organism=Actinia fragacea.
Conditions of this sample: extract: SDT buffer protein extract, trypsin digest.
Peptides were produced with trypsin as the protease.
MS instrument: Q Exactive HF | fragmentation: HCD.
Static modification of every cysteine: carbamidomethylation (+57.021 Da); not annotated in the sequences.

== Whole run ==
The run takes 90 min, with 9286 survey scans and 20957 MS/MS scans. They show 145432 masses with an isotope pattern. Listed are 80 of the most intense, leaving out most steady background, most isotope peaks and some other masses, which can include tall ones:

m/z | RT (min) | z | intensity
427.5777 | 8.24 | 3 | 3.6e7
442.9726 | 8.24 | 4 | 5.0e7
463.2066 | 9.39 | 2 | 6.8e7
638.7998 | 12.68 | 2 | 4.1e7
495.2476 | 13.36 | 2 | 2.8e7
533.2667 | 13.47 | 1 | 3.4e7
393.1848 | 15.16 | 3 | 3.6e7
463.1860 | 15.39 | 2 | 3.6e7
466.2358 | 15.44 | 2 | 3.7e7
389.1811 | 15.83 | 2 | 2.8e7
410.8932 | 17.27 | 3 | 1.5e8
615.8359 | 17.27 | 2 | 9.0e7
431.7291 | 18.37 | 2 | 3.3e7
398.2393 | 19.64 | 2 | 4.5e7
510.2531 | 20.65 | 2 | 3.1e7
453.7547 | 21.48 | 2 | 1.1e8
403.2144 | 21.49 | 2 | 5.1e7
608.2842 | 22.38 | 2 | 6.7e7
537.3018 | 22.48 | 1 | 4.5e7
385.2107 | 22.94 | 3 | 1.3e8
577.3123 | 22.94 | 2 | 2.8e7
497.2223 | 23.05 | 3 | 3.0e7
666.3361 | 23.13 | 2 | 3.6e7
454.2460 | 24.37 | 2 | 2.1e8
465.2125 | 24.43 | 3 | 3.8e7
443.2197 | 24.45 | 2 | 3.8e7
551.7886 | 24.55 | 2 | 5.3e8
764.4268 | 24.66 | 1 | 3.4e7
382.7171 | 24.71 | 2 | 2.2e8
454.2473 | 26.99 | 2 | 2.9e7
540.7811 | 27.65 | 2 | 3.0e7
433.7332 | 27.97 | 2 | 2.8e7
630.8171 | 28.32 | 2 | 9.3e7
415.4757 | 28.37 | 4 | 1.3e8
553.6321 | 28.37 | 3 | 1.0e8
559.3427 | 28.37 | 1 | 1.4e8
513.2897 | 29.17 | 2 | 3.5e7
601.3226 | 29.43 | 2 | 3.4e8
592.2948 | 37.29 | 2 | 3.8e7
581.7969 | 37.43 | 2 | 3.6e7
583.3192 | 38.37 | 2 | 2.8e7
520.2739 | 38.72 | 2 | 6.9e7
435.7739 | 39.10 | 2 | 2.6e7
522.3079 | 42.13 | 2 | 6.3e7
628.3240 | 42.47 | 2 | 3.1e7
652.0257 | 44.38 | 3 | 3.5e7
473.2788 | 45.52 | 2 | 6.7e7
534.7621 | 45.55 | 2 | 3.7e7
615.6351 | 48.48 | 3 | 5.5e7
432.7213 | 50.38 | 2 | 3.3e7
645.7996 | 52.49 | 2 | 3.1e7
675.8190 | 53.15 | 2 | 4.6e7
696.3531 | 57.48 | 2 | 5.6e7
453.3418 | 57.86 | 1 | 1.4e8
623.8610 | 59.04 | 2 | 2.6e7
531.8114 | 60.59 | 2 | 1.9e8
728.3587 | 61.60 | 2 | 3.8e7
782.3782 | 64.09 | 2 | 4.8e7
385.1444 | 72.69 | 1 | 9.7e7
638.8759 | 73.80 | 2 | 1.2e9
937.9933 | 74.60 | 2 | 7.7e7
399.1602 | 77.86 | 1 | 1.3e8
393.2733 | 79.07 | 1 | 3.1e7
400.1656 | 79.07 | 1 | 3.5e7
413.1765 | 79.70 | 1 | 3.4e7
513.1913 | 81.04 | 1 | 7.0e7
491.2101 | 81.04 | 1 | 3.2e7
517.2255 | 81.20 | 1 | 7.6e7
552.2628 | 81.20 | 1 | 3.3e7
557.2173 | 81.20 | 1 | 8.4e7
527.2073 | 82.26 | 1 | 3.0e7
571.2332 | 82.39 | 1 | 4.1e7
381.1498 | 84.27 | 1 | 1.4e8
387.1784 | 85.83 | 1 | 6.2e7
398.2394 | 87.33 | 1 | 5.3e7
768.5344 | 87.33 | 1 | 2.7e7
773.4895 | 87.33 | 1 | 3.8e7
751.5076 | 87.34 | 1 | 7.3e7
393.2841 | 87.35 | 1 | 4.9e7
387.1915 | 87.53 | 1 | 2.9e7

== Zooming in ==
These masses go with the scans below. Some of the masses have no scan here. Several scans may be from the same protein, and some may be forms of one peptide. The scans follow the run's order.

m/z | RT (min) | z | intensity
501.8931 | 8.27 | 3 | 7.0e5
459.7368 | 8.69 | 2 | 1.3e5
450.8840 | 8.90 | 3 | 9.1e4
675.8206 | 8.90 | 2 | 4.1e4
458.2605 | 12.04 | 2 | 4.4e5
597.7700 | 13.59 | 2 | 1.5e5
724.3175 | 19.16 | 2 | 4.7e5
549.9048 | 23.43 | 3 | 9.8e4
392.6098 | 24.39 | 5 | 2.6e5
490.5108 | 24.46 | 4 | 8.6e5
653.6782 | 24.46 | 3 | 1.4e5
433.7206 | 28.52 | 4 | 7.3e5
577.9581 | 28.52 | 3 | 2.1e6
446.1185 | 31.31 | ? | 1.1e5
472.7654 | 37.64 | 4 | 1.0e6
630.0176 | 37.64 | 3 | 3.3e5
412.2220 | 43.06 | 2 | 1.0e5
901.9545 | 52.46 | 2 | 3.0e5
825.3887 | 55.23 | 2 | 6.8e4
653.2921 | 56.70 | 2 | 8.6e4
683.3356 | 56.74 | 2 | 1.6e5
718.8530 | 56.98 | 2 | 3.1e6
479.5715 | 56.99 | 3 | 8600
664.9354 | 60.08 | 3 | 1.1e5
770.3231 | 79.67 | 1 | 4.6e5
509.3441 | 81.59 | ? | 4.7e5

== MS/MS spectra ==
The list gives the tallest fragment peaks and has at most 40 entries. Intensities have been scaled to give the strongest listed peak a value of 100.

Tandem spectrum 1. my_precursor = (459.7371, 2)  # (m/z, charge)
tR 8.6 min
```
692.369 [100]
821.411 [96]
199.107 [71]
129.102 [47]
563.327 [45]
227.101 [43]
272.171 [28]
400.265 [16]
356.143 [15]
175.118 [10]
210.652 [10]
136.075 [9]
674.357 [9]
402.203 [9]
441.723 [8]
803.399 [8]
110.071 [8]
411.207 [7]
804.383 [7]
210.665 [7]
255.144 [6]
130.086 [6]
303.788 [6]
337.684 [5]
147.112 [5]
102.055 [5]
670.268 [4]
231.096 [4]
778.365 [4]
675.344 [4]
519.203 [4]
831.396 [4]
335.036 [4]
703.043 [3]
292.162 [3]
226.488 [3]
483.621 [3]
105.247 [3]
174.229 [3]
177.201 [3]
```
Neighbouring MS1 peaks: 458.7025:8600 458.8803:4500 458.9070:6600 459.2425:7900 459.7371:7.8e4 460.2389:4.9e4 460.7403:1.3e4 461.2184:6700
What each peak is: 175.118 = y1 +R, 272.171 = y2 +P, 400.265 = y3 +K, 563.327 = y4 +Y, 692.369 = y5 +E, 821.411 = y6 +E, 411.207 = y6^2, 227.101 = b2 +PE, 356.143 = b3 +E, 519.203 = b4 +Y, 255.144 = y2-NH3, 674.357 = y5-H2O, 675.344 = y5-NH3, 337.684 = y5-H2O^2, 803.399 = y6-H2O, 804.383 = y6-NH3, 402.203 = y6-H2O^2, 199.107 = a2, 292.162 = YK internal, 102.055 = imm E, 136.075 = imm Y
Suggested sequence: PEEYKPR
Certainty: confident, 99%

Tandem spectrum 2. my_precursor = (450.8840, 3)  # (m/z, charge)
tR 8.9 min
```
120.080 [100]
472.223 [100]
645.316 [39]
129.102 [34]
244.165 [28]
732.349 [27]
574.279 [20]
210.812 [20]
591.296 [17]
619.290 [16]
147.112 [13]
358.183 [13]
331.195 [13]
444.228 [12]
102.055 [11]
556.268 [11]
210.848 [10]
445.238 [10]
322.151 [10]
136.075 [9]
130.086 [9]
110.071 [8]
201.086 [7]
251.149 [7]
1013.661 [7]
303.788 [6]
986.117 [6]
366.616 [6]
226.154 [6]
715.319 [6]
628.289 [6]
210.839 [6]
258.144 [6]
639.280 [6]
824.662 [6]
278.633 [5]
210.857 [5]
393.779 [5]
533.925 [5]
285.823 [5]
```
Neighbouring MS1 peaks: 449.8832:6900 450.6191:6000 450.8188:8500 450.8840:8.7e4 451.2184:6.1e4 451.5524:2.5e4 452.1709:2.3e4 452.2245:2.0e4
What each peak is: 147.112 = y1 +K, 244.165 = y2 +P, 331.195 = y3 +S, 445.238 = y4 +N, 574.279 = y5 +E, 645.316 = y6 +A, 732.349 = y7 +S, 358.183 = b4, 472.223 = b5 +N, 619.290 = b6 +F, 129.102 = y1-H2O, 130.086 = y1-NH3, 226.154 = y2-H2O, 556.268 = y5-H2O, 628.289 = y6-NH3, 715.319 = y7-NH3, 444.228 = a5, 591.296 = a6, 201.086 = AE internal, 102.055 = imm E, 120.080 = imm F
Suggested sequence: RGGSNFSAENSPK
Certainty: confident, 99%

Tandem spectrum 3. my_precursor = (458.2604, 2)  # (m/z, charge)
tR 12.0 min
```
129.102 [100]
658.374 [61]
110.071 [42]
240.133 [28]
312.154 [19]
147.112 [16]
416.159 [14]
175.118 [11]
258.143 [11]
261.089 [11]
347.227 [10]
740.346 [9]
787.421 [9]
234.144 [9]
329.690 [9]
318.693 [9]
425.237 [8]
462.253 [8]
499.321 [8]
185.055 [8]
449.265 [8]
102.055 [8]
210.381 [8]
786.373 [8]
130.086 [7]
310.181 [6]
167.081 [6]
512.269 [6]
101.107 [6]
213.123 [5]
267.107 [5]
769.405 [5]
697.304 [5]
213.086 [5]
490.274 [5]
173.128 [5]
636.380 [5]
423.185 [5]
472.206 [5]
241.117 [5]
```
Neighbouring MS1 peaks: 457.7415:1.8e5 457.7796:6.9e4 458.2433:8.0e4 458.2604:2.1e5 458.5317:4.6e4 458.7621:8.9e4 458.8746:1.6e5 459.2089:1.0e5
What each peak is: 147.112 = y1 +K, 234.144 = y2 +S, 347.227 = y3 +L, 462.253 = y4 +D, 658.374 = y6 +PV, 329.690 = y6^2, 787.421 = y7 +E, 258.143 = b2 +KE, 769.405 = b7, 129.102 = y1-H2O, 130.086 = y1-NH3, 240.133 = b2-H2O, 241.117 = b2-NH3, 101.107 = a1, 312.154 = PVD internal, 425.237 = PVDL internal, 512.269 = PVDLS internal, 102.055 = imm E
Suggested sequence: KEPVDLSK
Certainty: confident, 99%

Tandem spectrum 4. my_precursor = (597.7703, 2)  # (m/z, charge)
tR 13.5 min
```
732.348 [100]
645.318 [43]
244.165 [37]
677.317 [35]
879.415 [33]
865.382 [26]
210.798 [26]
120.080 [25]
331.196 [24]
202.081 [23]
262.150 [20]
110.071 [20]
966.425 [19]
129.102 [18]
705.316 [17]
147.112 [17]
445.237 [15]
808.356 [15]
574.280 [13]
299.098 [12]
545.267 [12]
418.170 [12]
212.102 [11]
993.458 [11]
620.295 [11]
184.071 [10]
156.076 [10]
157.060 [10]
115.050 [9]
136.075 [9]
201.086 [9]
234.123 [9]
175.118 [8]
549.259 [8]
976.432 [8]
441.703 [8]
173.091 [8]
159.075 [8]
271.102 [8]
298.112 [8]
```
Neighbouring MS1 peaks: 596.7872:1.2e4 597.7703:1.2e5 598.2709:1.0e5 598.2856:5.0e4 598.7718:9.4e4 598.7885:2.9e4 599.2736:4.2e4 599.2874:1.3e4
Relative to scan 2, the neutral mass is about 156.10 Da lighter. Recurring here: scan 2's y1, y2, y3, y4, y5, y6 and y7. Moved by the same mass: that scan's b4 to 202.081 (b3 here).
What each peak is: 147.112 = y1 +K, 244.165 = y2 +P, 331.196 = y3 +S, 445.237 = y4 +N, 574.280 = y5 +E, 645.318 = y6 +A, 732.348 = y7 +S, 879.415 = y8 +F, 993.458 = y9 +N, 115.050 = b2 +GG, 202.081 = b3 +S, 129.102 = y1-H2O, 976.432 = y9-NH3, 184.071 = b3-H2O, 298.112 = b4-H2O, 299.098 = b4-NH3, 159.075 = SA internal, 173.091 = AE-CO internal, 201.086 = AE internal, 120.080 = imm F
Suggested sequence: GGSNFSAENSPK
Certainty: confident, 99%

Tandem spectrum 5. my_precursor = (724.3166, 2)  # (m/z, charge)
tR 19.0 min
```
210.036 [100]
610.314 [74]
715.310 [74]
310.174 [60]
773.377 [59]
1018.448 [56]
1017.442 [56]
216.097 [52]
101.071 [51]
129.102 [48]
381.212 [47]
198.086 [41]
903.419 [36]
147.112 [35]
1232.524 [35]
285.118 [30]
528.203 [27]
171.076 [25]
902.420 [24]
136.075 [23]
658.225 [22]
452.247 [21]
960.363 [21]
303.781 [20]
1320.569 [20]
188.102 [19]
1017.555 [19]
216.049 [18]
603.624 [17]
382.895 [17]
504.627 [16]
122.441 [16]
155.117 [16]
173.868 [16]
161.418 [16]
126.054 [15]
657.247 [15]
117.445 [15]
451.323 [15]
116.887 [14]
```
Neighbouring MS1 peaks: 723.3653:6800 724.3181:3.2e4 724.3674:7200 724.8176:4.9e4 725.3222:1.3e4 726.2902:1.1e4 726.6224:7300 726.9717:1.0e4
What each peak is: 147.112 = y1 +K, 310.174 = y2 +Y, 381.212 = y3 +A, 452.247 = y4 +A, 610.314 = y6 +GT, 773.377 = y7 +Y, 902.420 = y8 +E, 1017.442 = y9 +D, 1232.524 = y11 +SQ, 216.097 = b2 +QS, 129.102 = y1-H2O, 198.086 = b2-H2O, 285.118 = b3-H2O, 528.203 = b5-H2O, 657.247 = b6-H2O, 658.225 = b6-NH3, 101.071 = a1, 188.102 = a2, 715.310 = parent-H2O^2, 136.075 = imm Y, 1018.448 = y9 13C
Suggested sequence: QSSQDEYGTAAYK
Certainty: confident, 99%

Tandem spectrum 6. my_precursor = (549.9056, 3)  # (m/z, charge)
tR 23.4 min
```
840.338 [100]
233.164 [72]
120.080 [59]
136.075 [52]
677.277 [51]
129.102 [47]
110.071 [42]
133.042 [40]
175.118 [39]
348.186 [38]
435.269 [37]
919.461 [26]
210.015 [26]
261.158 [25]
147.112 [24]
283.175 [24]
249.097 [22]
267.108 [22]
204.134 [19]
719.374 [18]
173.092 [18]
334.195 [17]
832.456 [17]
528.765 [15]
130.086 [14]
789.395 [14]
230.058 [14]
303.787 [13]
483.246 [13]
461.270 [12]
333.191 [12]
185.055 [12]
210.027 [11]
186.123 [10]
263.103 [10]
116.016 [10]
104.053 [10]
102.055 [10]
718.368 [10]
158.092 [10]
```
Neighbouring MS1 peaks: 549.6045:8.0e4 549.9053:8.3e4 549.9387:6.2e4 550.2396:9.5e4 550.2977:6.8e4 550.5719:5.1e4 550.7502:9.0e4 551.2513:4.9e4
What each peak is: 147.112 = y1 +K, 204.134 = y2 +G, 261.158 = y3 +G, 348.186 = y4 +S, 461.270 = y5 +I, 919.461 = y9, 528.765 = y10^2 +H, 129.102 = y1-H2O, 130.086 = y1-NH3, 186.123 = y2-H2O, 133.042 = a1, 110.071 = imm H
Suggested sequence: CDGCVHGLCQISGGK
Certainty: confident, 99%

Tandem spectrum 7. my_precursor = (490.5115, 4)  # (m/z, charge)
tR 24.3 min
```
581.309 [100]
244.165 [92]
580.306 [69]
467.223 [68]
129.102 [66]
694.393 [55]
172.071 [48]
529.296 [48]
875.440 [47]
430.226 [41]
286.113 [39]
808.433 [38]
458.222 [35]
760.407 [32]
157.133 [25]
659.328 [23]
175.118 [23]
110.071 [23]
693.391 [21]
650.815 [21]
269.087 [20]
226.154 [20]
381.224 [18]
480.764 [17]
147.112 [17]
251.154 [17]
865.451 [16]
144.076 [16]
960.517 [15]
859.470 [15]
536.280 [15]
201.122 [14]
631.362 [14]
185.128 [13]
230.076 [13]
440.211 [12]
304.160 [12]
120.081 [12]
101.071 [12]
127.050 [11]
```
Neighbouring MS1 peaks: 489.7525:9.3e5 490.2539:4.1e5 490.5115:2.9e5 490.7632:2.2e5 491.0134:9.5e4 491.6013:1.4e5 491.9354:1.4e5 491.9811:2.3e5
What each peak is: 147.112 = y1 +K, 244.165 = y2 +P, 381.224 = y3 +H, 631.362 = y5 +HL, 760.407 = y6 +E, 859.470 = y7 +V, 960.517 = y8 +T, 480.764 = y8^2, 659.328 = y11^2 +DNQ, 430.226 = b4, 529.296 = b5 +V, 129.102 = y1-H2O, 226.154 = y2-H2O, 536.280 = y9-NH3^2, 650.815 = y11-NH3^2, 458.222 = QTVE internal, 467.223 = TVEH internal, 101.071 = imm Q, 110.071 = imm H
Suggested sequence: VKSDVLDNQTVEHLHPK
Certainty: confident, 99%

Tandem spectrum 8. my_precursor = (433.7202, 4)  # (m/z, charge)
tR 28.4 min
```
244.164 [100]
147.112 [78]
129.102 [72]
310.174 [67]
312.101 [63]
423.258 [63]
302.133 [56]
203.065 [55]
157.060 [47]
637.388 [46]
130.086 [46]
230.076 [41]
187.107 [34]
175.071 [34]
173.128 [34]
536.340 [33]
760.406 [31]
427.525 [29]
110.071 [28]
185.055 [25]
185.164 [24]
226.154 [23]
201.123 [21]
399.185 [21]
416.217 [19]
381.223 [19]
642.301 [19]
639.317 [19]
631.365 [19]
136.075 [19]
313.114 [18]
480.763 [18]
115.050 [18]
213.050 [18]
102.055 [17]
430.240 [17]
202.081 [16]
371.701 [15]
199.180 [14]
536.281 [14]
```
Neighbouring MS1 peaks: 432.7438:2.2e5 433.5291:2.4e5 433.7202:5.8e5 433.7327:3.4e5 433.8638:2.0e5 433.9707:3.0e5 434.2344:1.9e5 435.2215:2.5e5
Relative to scan 7, the neutral mass is about 227.17 Da lighter. Shared peaks include that scan's y1, y2, y3, y5, y6 and y8^2. Moved by the same mass: that scan's b4 to 203.065 (b2 here), b5 to 302.133 (b3 here).
What each peak is: 147.112 = y1 +K, 244.164 = y2 +P, 381.223 = y3 +H, 631.365 = y5 +HL, 760.406 = y6 +E, 430.240 = y7^2 +V, 480.763 = y8^2 +T, 203.065 = b2 +SD, 302.133 = b3 +V, 129.102 = y1-H2O, 130.086 = y1-NH3, 226.154 = y2-H2O, 371.701 = y6-H2O^2, 536.281 = y9-NH3^2, 185.055 = b2-H2O, 175.071 = a2, 173.128 = TV-CO internal, 201.123 = TV internal, 202.081 = DN-CO internal, 230.076 = DN internal, 102.055 = imm E, 110.071 = imm H
Suggested sequence: SDVLDNQTVEHLHPK
Certainty: confident, 99%

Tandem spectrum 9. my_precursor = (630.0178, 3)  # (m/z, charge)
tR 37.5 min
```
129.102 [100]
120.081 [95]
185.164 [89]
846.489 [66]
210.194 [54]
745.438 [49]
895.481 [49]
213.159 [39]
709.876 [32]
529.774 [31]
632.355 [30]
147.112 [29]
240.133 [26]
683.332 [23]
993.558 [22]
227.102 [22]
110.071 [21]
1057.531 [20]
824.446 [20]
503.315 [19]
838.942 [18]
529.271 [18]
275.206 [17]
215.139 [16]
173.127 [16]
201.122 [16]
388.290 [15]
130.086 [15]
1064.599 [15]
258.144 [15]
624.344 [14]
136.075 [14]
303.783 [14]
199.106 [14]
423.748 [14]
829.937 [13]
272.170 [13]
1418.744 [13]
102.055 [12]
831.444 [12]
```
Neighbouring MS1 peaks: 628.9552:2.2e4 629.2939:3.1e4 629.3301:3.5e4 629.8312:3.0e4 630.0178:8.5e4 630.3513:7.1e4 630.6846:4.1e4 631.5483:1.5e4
What each peak is: 147.112 = y1 +K, 275.206 = y2 +K, 388.290 = y3 +I, 503.315 = y4 +D, 632.355 = y5 +E, 745.438 = y6 +L, 846.489 = y7 +T, 423.748 = y7^2, 993.558 = y8 +F, 1064.599 = y9 +A, 1418.744 = y13, 709.876 = y13^2, 213.159 = b2 +VI, 824.446 = b8, 895.481 = b9 +A, 129.102 = y1-H2O, 130.086 = y1-NH3, 829.937 = y15-NH3^2, 185.164 = a2, 624.344 = parent-NH3^3, 215.139 = TL internal, 240.133 = EK-H2O internal, 258.144 = EK internal, 102.055 = imm E, 120.081 = imm F
Suggested sequence: VIEKPAGEAFTLEDIKK
Certainty: confident, 99%

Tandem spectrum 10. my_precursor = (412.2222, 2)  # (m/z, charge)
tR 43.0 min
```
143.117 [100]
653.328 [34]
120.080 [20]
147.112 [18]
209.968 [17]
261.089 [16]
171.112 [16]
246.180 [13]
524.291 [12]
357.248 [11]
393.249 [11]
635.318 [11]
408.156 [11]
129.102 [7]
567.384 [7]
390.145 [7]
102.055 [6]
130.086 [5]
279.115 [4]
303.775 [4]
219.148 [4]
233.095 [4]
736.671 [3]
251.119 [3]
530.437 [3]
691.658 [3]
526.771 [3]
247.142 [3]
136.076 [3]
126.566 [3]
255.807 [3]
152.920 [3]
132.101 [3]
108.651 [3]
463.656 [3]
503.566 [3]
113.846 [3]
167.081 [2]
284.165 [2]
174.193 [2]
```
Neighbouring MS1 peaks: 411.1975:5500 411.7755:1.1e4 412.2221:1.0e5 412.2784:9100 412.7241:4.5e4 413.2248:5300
What each peak is: 147.112 = y1 +K, 246.180 = y2 +V, 393.249 = y3 +F, 524.291 = y4 +M, 653.328 = y5 +E, 171.112 = b2 +GL, 129.102 = y1-H2O, 130.086 = y1-NH3, 635.318 = y5-H2O, 143.117 = a2, 219.148 = FV-CO internal, 233.095 = EM-CO internal, 247.142 = FV internal, 251.119 = MF-CO internal, 261.089 = EM internal, 279.115 = MF internal, 390.145 = EMF-H2O internal, 408.156 = EMF internal, 102.055 = imm E, 120.080 = imm F
Suggested sequence: GLEMFVK
Certainty: confident, 99%

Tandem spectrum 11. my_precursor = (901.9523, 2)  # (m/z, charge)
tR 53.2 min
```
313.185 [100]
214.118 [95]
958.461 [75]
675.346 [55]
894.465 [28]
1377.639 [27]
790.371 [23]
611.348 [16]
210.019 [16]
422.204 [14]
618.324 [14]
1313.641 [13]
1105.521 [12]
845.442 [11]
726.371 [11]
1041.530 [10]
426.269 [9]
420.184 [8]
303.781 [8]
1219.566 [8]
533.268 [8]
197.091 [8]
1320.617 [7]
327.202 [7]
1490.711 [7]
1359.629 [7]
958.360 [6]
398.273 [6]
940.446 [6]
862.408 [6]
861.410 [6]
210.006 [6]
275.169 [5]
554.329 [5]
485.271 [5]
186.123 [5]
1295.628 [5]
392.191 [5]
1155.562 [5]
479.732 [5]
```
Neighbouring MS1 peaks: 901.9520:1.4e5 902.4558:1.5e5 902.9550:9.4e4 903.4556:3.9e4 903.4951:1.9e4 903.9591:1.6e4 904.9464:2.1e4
What each peak is: -
Suggested sequence: unidentified

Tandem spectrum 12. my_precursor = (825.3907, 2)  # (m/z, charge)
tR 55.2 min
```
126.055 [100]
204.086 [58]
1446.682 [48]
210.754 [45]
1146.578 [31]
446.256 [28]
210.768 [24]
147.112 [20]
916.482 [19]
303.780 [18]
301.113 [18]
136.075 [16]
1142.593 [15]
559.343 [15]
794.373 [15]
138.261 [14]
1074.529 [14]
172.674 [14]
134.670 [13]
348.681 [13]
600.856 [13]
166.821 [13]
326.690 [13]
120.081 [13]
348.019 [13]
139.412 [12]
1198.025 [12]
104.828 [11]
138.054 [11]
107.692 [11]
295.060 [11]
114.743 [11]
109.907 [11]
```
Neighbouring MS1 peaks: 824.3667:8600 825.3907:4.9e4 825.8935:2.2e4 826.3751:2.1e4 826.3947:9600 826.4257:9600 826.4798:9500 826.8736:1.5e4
What each peak is: -
Suggested sequence: unidentified

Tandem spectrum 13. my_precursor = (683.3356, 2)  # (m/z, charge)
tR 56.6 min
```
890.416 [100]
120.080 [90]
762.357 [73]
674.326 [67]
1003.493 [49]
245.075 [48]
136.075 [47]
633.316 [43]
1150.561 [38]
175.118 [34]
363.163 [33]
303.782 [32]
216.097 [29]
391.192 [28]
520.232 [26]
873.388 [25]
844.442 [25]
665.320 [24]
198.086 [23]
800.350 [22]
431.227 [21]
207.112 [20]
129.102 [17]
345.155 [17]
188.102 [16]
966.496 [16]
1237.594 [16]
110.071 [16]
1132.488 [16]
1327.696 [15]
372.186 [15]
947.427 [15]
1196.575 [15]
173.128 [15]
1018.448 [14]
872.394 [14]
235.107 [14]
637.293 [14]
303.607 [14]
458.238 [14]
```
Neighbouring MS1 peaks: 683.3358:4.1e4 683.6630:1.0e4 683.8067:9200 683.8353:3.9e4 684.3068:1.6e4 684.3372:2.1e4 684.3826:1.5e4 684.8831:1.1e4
What each peak is: 175.118 = y1 +R, 391.192 = y3 +SE, 520.232 = y4 +E, 633.316 = y5 +L, 762.357 = y6 +E, 890.416 = y7 +Q, 1003.493 = y8 +I, 1150.561 = y9 +F, 1237.594 = y10 +S, 216.097 = b2 +QS, 363.163 = b3 +F, 872.394 = y7-H2O, 873.388 = y7-NH3, 198.086 = b2-H2O, 345.155 = b3-H2O, 458.238 = b4-H2O, 188.102 = a2, 674.326 = parent-H2O^2, 207.112 = SF-CO internal, 235.107 = SF internal, 120.080 = imm F
Suggested sequence: QSFIQELESER
Certainty: confident, 99%

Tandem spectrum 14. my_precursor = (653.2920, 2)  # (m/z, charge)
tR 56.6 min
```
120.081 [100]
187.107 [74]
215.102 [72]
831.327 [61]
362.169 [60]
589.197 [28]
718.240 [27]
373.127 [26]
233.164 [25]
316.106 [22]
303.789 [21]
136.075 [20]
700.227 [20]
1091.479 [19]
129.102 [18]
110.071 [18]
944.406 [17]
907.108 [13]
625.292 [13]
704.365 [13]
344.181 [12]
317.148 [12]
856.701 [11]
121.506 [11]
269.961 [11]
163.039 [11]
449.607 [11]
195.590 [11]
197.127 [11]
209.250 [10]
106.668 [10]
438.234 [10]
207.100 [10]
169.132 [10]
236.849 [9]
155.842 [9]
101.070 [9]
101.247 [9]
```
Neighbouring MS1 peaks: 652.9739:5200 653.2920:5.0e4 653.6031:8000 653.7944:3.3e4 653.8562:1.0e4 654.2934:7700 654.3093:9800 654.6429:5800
What each peak is: 316.106 = y2 +HC, 373.127 = y3 +G, 589.197 = y5 +TD, 718.240 = y6 +E, 831.327 = y7 +L, 944.406 = y8 +I, 1091.479 = y9 +F, 215.102 = b2 +DV, 362.169 = b3 +F, 700.227 = y6-H2O, 187.107 = a2, 344.181 = LET internal, 110.071 = imm H, 120.081 = imm F
Suggested sequence: DVFILETDGHC
Certainty: confident, 99%

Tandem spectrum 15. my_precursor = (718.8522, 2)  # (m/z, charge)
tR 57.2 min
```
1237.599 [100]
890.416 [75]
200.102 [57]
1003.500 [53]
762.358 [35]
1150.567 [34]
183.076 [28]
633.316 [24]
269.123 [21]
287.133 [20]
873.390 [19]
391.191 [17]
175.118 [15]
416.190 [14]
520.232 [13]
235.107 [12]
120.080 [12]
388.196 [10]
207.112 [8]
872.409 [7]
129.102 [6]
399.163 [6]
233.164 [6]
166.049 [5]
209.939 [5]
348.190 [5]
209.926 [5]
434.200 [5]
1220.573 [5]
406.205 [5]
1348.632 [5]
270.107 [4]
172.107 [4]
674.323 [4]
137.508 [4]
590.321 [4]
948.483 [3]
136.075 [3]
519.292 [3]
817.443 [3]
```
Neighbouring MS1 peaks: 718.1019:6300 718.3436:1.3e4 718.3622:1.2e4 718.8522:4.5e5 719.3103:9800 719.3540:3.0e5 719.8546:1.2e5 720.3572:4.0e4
Against scan 13, this peptide measures about 71.03 Da heavier. Shared peaks include scan 13's y3, y4, y5, y6, y7, y8, y9 and y10. Shifted by that mass: that scan's b2 to 287.133 (b3 here), b3 to 434.200 (b4 here).
What each peak is: 175.118 = y1 +R, 391.191 = y3 +SE, 520.232 = y4 +E, 633.316 = y5 +L, 762.358 = y6 +E, 890.416 = y7 +Q, 1003.500 = y8 +I, 1150.567 = y9 +F, 1237.599 = y10 +S, 200.102 = b2 +AQ, 287.133 = b3 +S, 434.200 = b4 +F, 872.409 = y7-H2O, 873.390 = y7-NH3, 1220.573 = y10-NH3, 1348.632 = y11-NH3, 674.323 = y11-H2O^2, 183.076 = b2-NH3, 269.123 = b3-H2O, 270.107 = b3-NH3, 416.190 = b4-H2O, 172.107 = a2, 406.205 = a4, 207.112 = SF-CO internal, 235.107 = SF internal, 348.190 = SFI internal, 120.080 = imm F
Suggested sequence: AQSFIQELESER
Certainty: confident, 99%

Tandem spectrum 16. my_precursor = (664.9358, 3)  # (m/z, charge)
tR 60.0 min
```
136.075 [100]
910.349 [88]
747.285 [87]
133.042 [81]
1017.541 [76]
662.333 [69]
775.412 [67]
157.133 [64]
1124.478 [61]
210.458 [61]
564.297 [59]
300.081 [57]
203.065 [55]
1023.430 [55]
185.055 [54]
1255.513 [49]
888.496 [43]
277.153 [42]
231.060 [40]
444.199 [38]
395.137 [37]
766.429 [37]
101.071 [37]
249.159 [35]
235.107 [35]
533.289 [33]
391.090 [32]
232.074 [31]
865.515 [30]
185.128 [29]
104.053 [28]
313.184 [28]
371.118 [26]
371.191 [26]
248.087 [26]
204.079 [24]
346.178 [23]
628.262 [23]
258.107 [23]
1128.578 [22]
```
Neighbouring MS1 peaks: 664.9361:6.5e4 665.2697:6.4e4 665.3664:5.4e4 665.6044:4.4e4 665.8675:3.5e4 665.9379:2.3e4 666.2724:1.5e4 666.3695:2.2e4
What each peak is: 444.199 = y3 +HCK, 747.285 = y6 +GMD, 910.349 = y7 +Y, 1023.430 = y8 +L, 1124.478 = y9 +T, 1255.513 = y10 +M, 628.262 = y10^2, 231.060 = b2 +DD, 391.090 = b3 +C, 203.065 = a2, 346.178 = LMT internal, 395.137 = CAY internal, 104.053 = imm M, 133.042 = imm C(cam), 136.075 = imm Y
Suggested sequence: DDCAYLMTLYGMDHCK
Certainty: likely, 75%
Next best: none of these [unlikely, 25%]

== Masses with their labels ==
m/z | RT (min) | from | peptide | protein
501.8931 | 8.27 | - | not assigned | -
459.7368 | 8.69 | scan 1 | PEEYKPR | Gelsolin-like protein 1 isoform X1 (A0A6P8IE70)
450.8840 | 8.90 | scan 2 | RGGSNFSAENSPK | PDZ domain-containing protein GIPC1-like (A0A6P8HKH9)
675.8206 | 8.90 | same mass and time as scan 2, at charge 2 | RGGSNFSAENSPK | PDZ domain-containing protein GIPC1-like (A0A6P8HKH9)
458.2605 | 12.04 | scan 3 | KEPVDLSK | Tropomodulin-1-like (A0A6P8IEN3)
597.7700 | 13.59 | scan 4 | GGSNFSAENSPK | PDZ domain-containing protein GIPC1-like (A0A6P8HKH9)
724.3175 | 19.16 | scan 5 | QSSQDEYGTAAYK | Gelsolin-like protein 1 isoform X1 (A0A6P8IE70)
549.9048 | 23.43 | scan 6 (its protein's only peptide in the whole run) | CDGCVHGLCQISGGK | Neurogenic locus notch homolog protein 1-like (A0A6P8IF13) (rests on one peptide)
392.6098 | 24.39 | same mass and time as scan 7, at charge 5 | VKSDVLDNQTVEHLHPK | Gelsolin-like protein 1 isoform X1 (A0A6P8IE70)
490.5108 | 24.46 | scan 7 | VKSDVLDNQTVEHLHPK | Gelsolin-like protein 1 isoform X1 (A0A6P8IE70)
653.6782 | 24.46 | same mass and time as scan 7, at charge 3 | VKSDVLDNQTVEHLHPK | Gelsolin-like protein 1 isoform X1 (A0A6P8IE70)
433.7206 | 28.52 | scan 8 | SDVLDNQTVEHLHPK | Gelsolin-like protein 1 isoform X1 (A0A6P8IE70)
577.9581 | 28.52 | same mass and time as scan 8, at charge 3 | SDVLDNQTVEHLHPK | Gelsolin-like protein 1 isoform X1 (A0A6P8IE70)
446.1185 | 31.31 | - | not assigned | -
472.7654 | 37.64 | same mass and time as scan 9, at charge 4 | VIEKPAGEAFTLEDIKK | Alanine--glyoxylate aminotransferase (A0A6P8ICF4)
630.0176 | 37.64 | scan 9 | VIEKPAGEAFTLEDIKK | Alanine--glyoxylate aminotransferase (A0A6P8ICF4)
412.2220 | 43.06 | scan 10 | GLEMFVK | Alanine--glyoxylate aminotransferase (A0A6P8ICF4)
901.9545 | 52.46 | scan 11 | not assigned | -
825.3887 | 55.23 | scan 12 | not assigned | -
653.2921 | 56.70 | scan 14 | DVFILETDGHC | Gelsolin-like protein 1 isoform X1 (A0A6P8IE70)
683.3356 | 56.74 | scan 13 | QSFIQELESER | Gelsolin-like protein 1 isoform X1 (A0A6P8IE70)
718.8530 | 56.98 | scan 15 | AQSFIQELESER | Gelsolin-like protein 1 isoform X1 (A0A6P8IE70)
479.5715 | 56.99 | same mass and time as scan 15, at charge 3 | AQSFIQELESER | Gelsolin-like protein 1 isoform X1 (A0A6P8IE70)
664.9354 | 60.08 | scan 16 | DDCAYLMTLYGMDHCK (uncertain) | -
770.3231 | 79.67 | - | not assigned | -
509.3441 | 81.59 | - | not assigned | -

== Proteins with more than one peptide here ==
- Scans 1, 5, 7, 8, 13, 14 and 15: 7 peptides of Gelsolin-like protein 1 isoform X1 (LOC116300252, A0A6P8IE70, Actinia tenebrosa). These scans cover residues 101-113, 162-168, 221-232, 236-252 and 309-319 of its 369 residues.
- Scans 2 and 4: 2 peptides of PDZ domain-containing protein GIPC1-like (LOC116293059, A0A6P8HKH9, Actinia tenebrosa). These scans cover residues 6-18 of its 391 residues.
- Scans 9 and 10: 2 peptides of Alanine--glyoxylate aminotransferase (LOC116300507, A0A6P8ICF4, Actinia tenebrosa). These scans cover residues 129-145 and 310-316 of its 396 residues.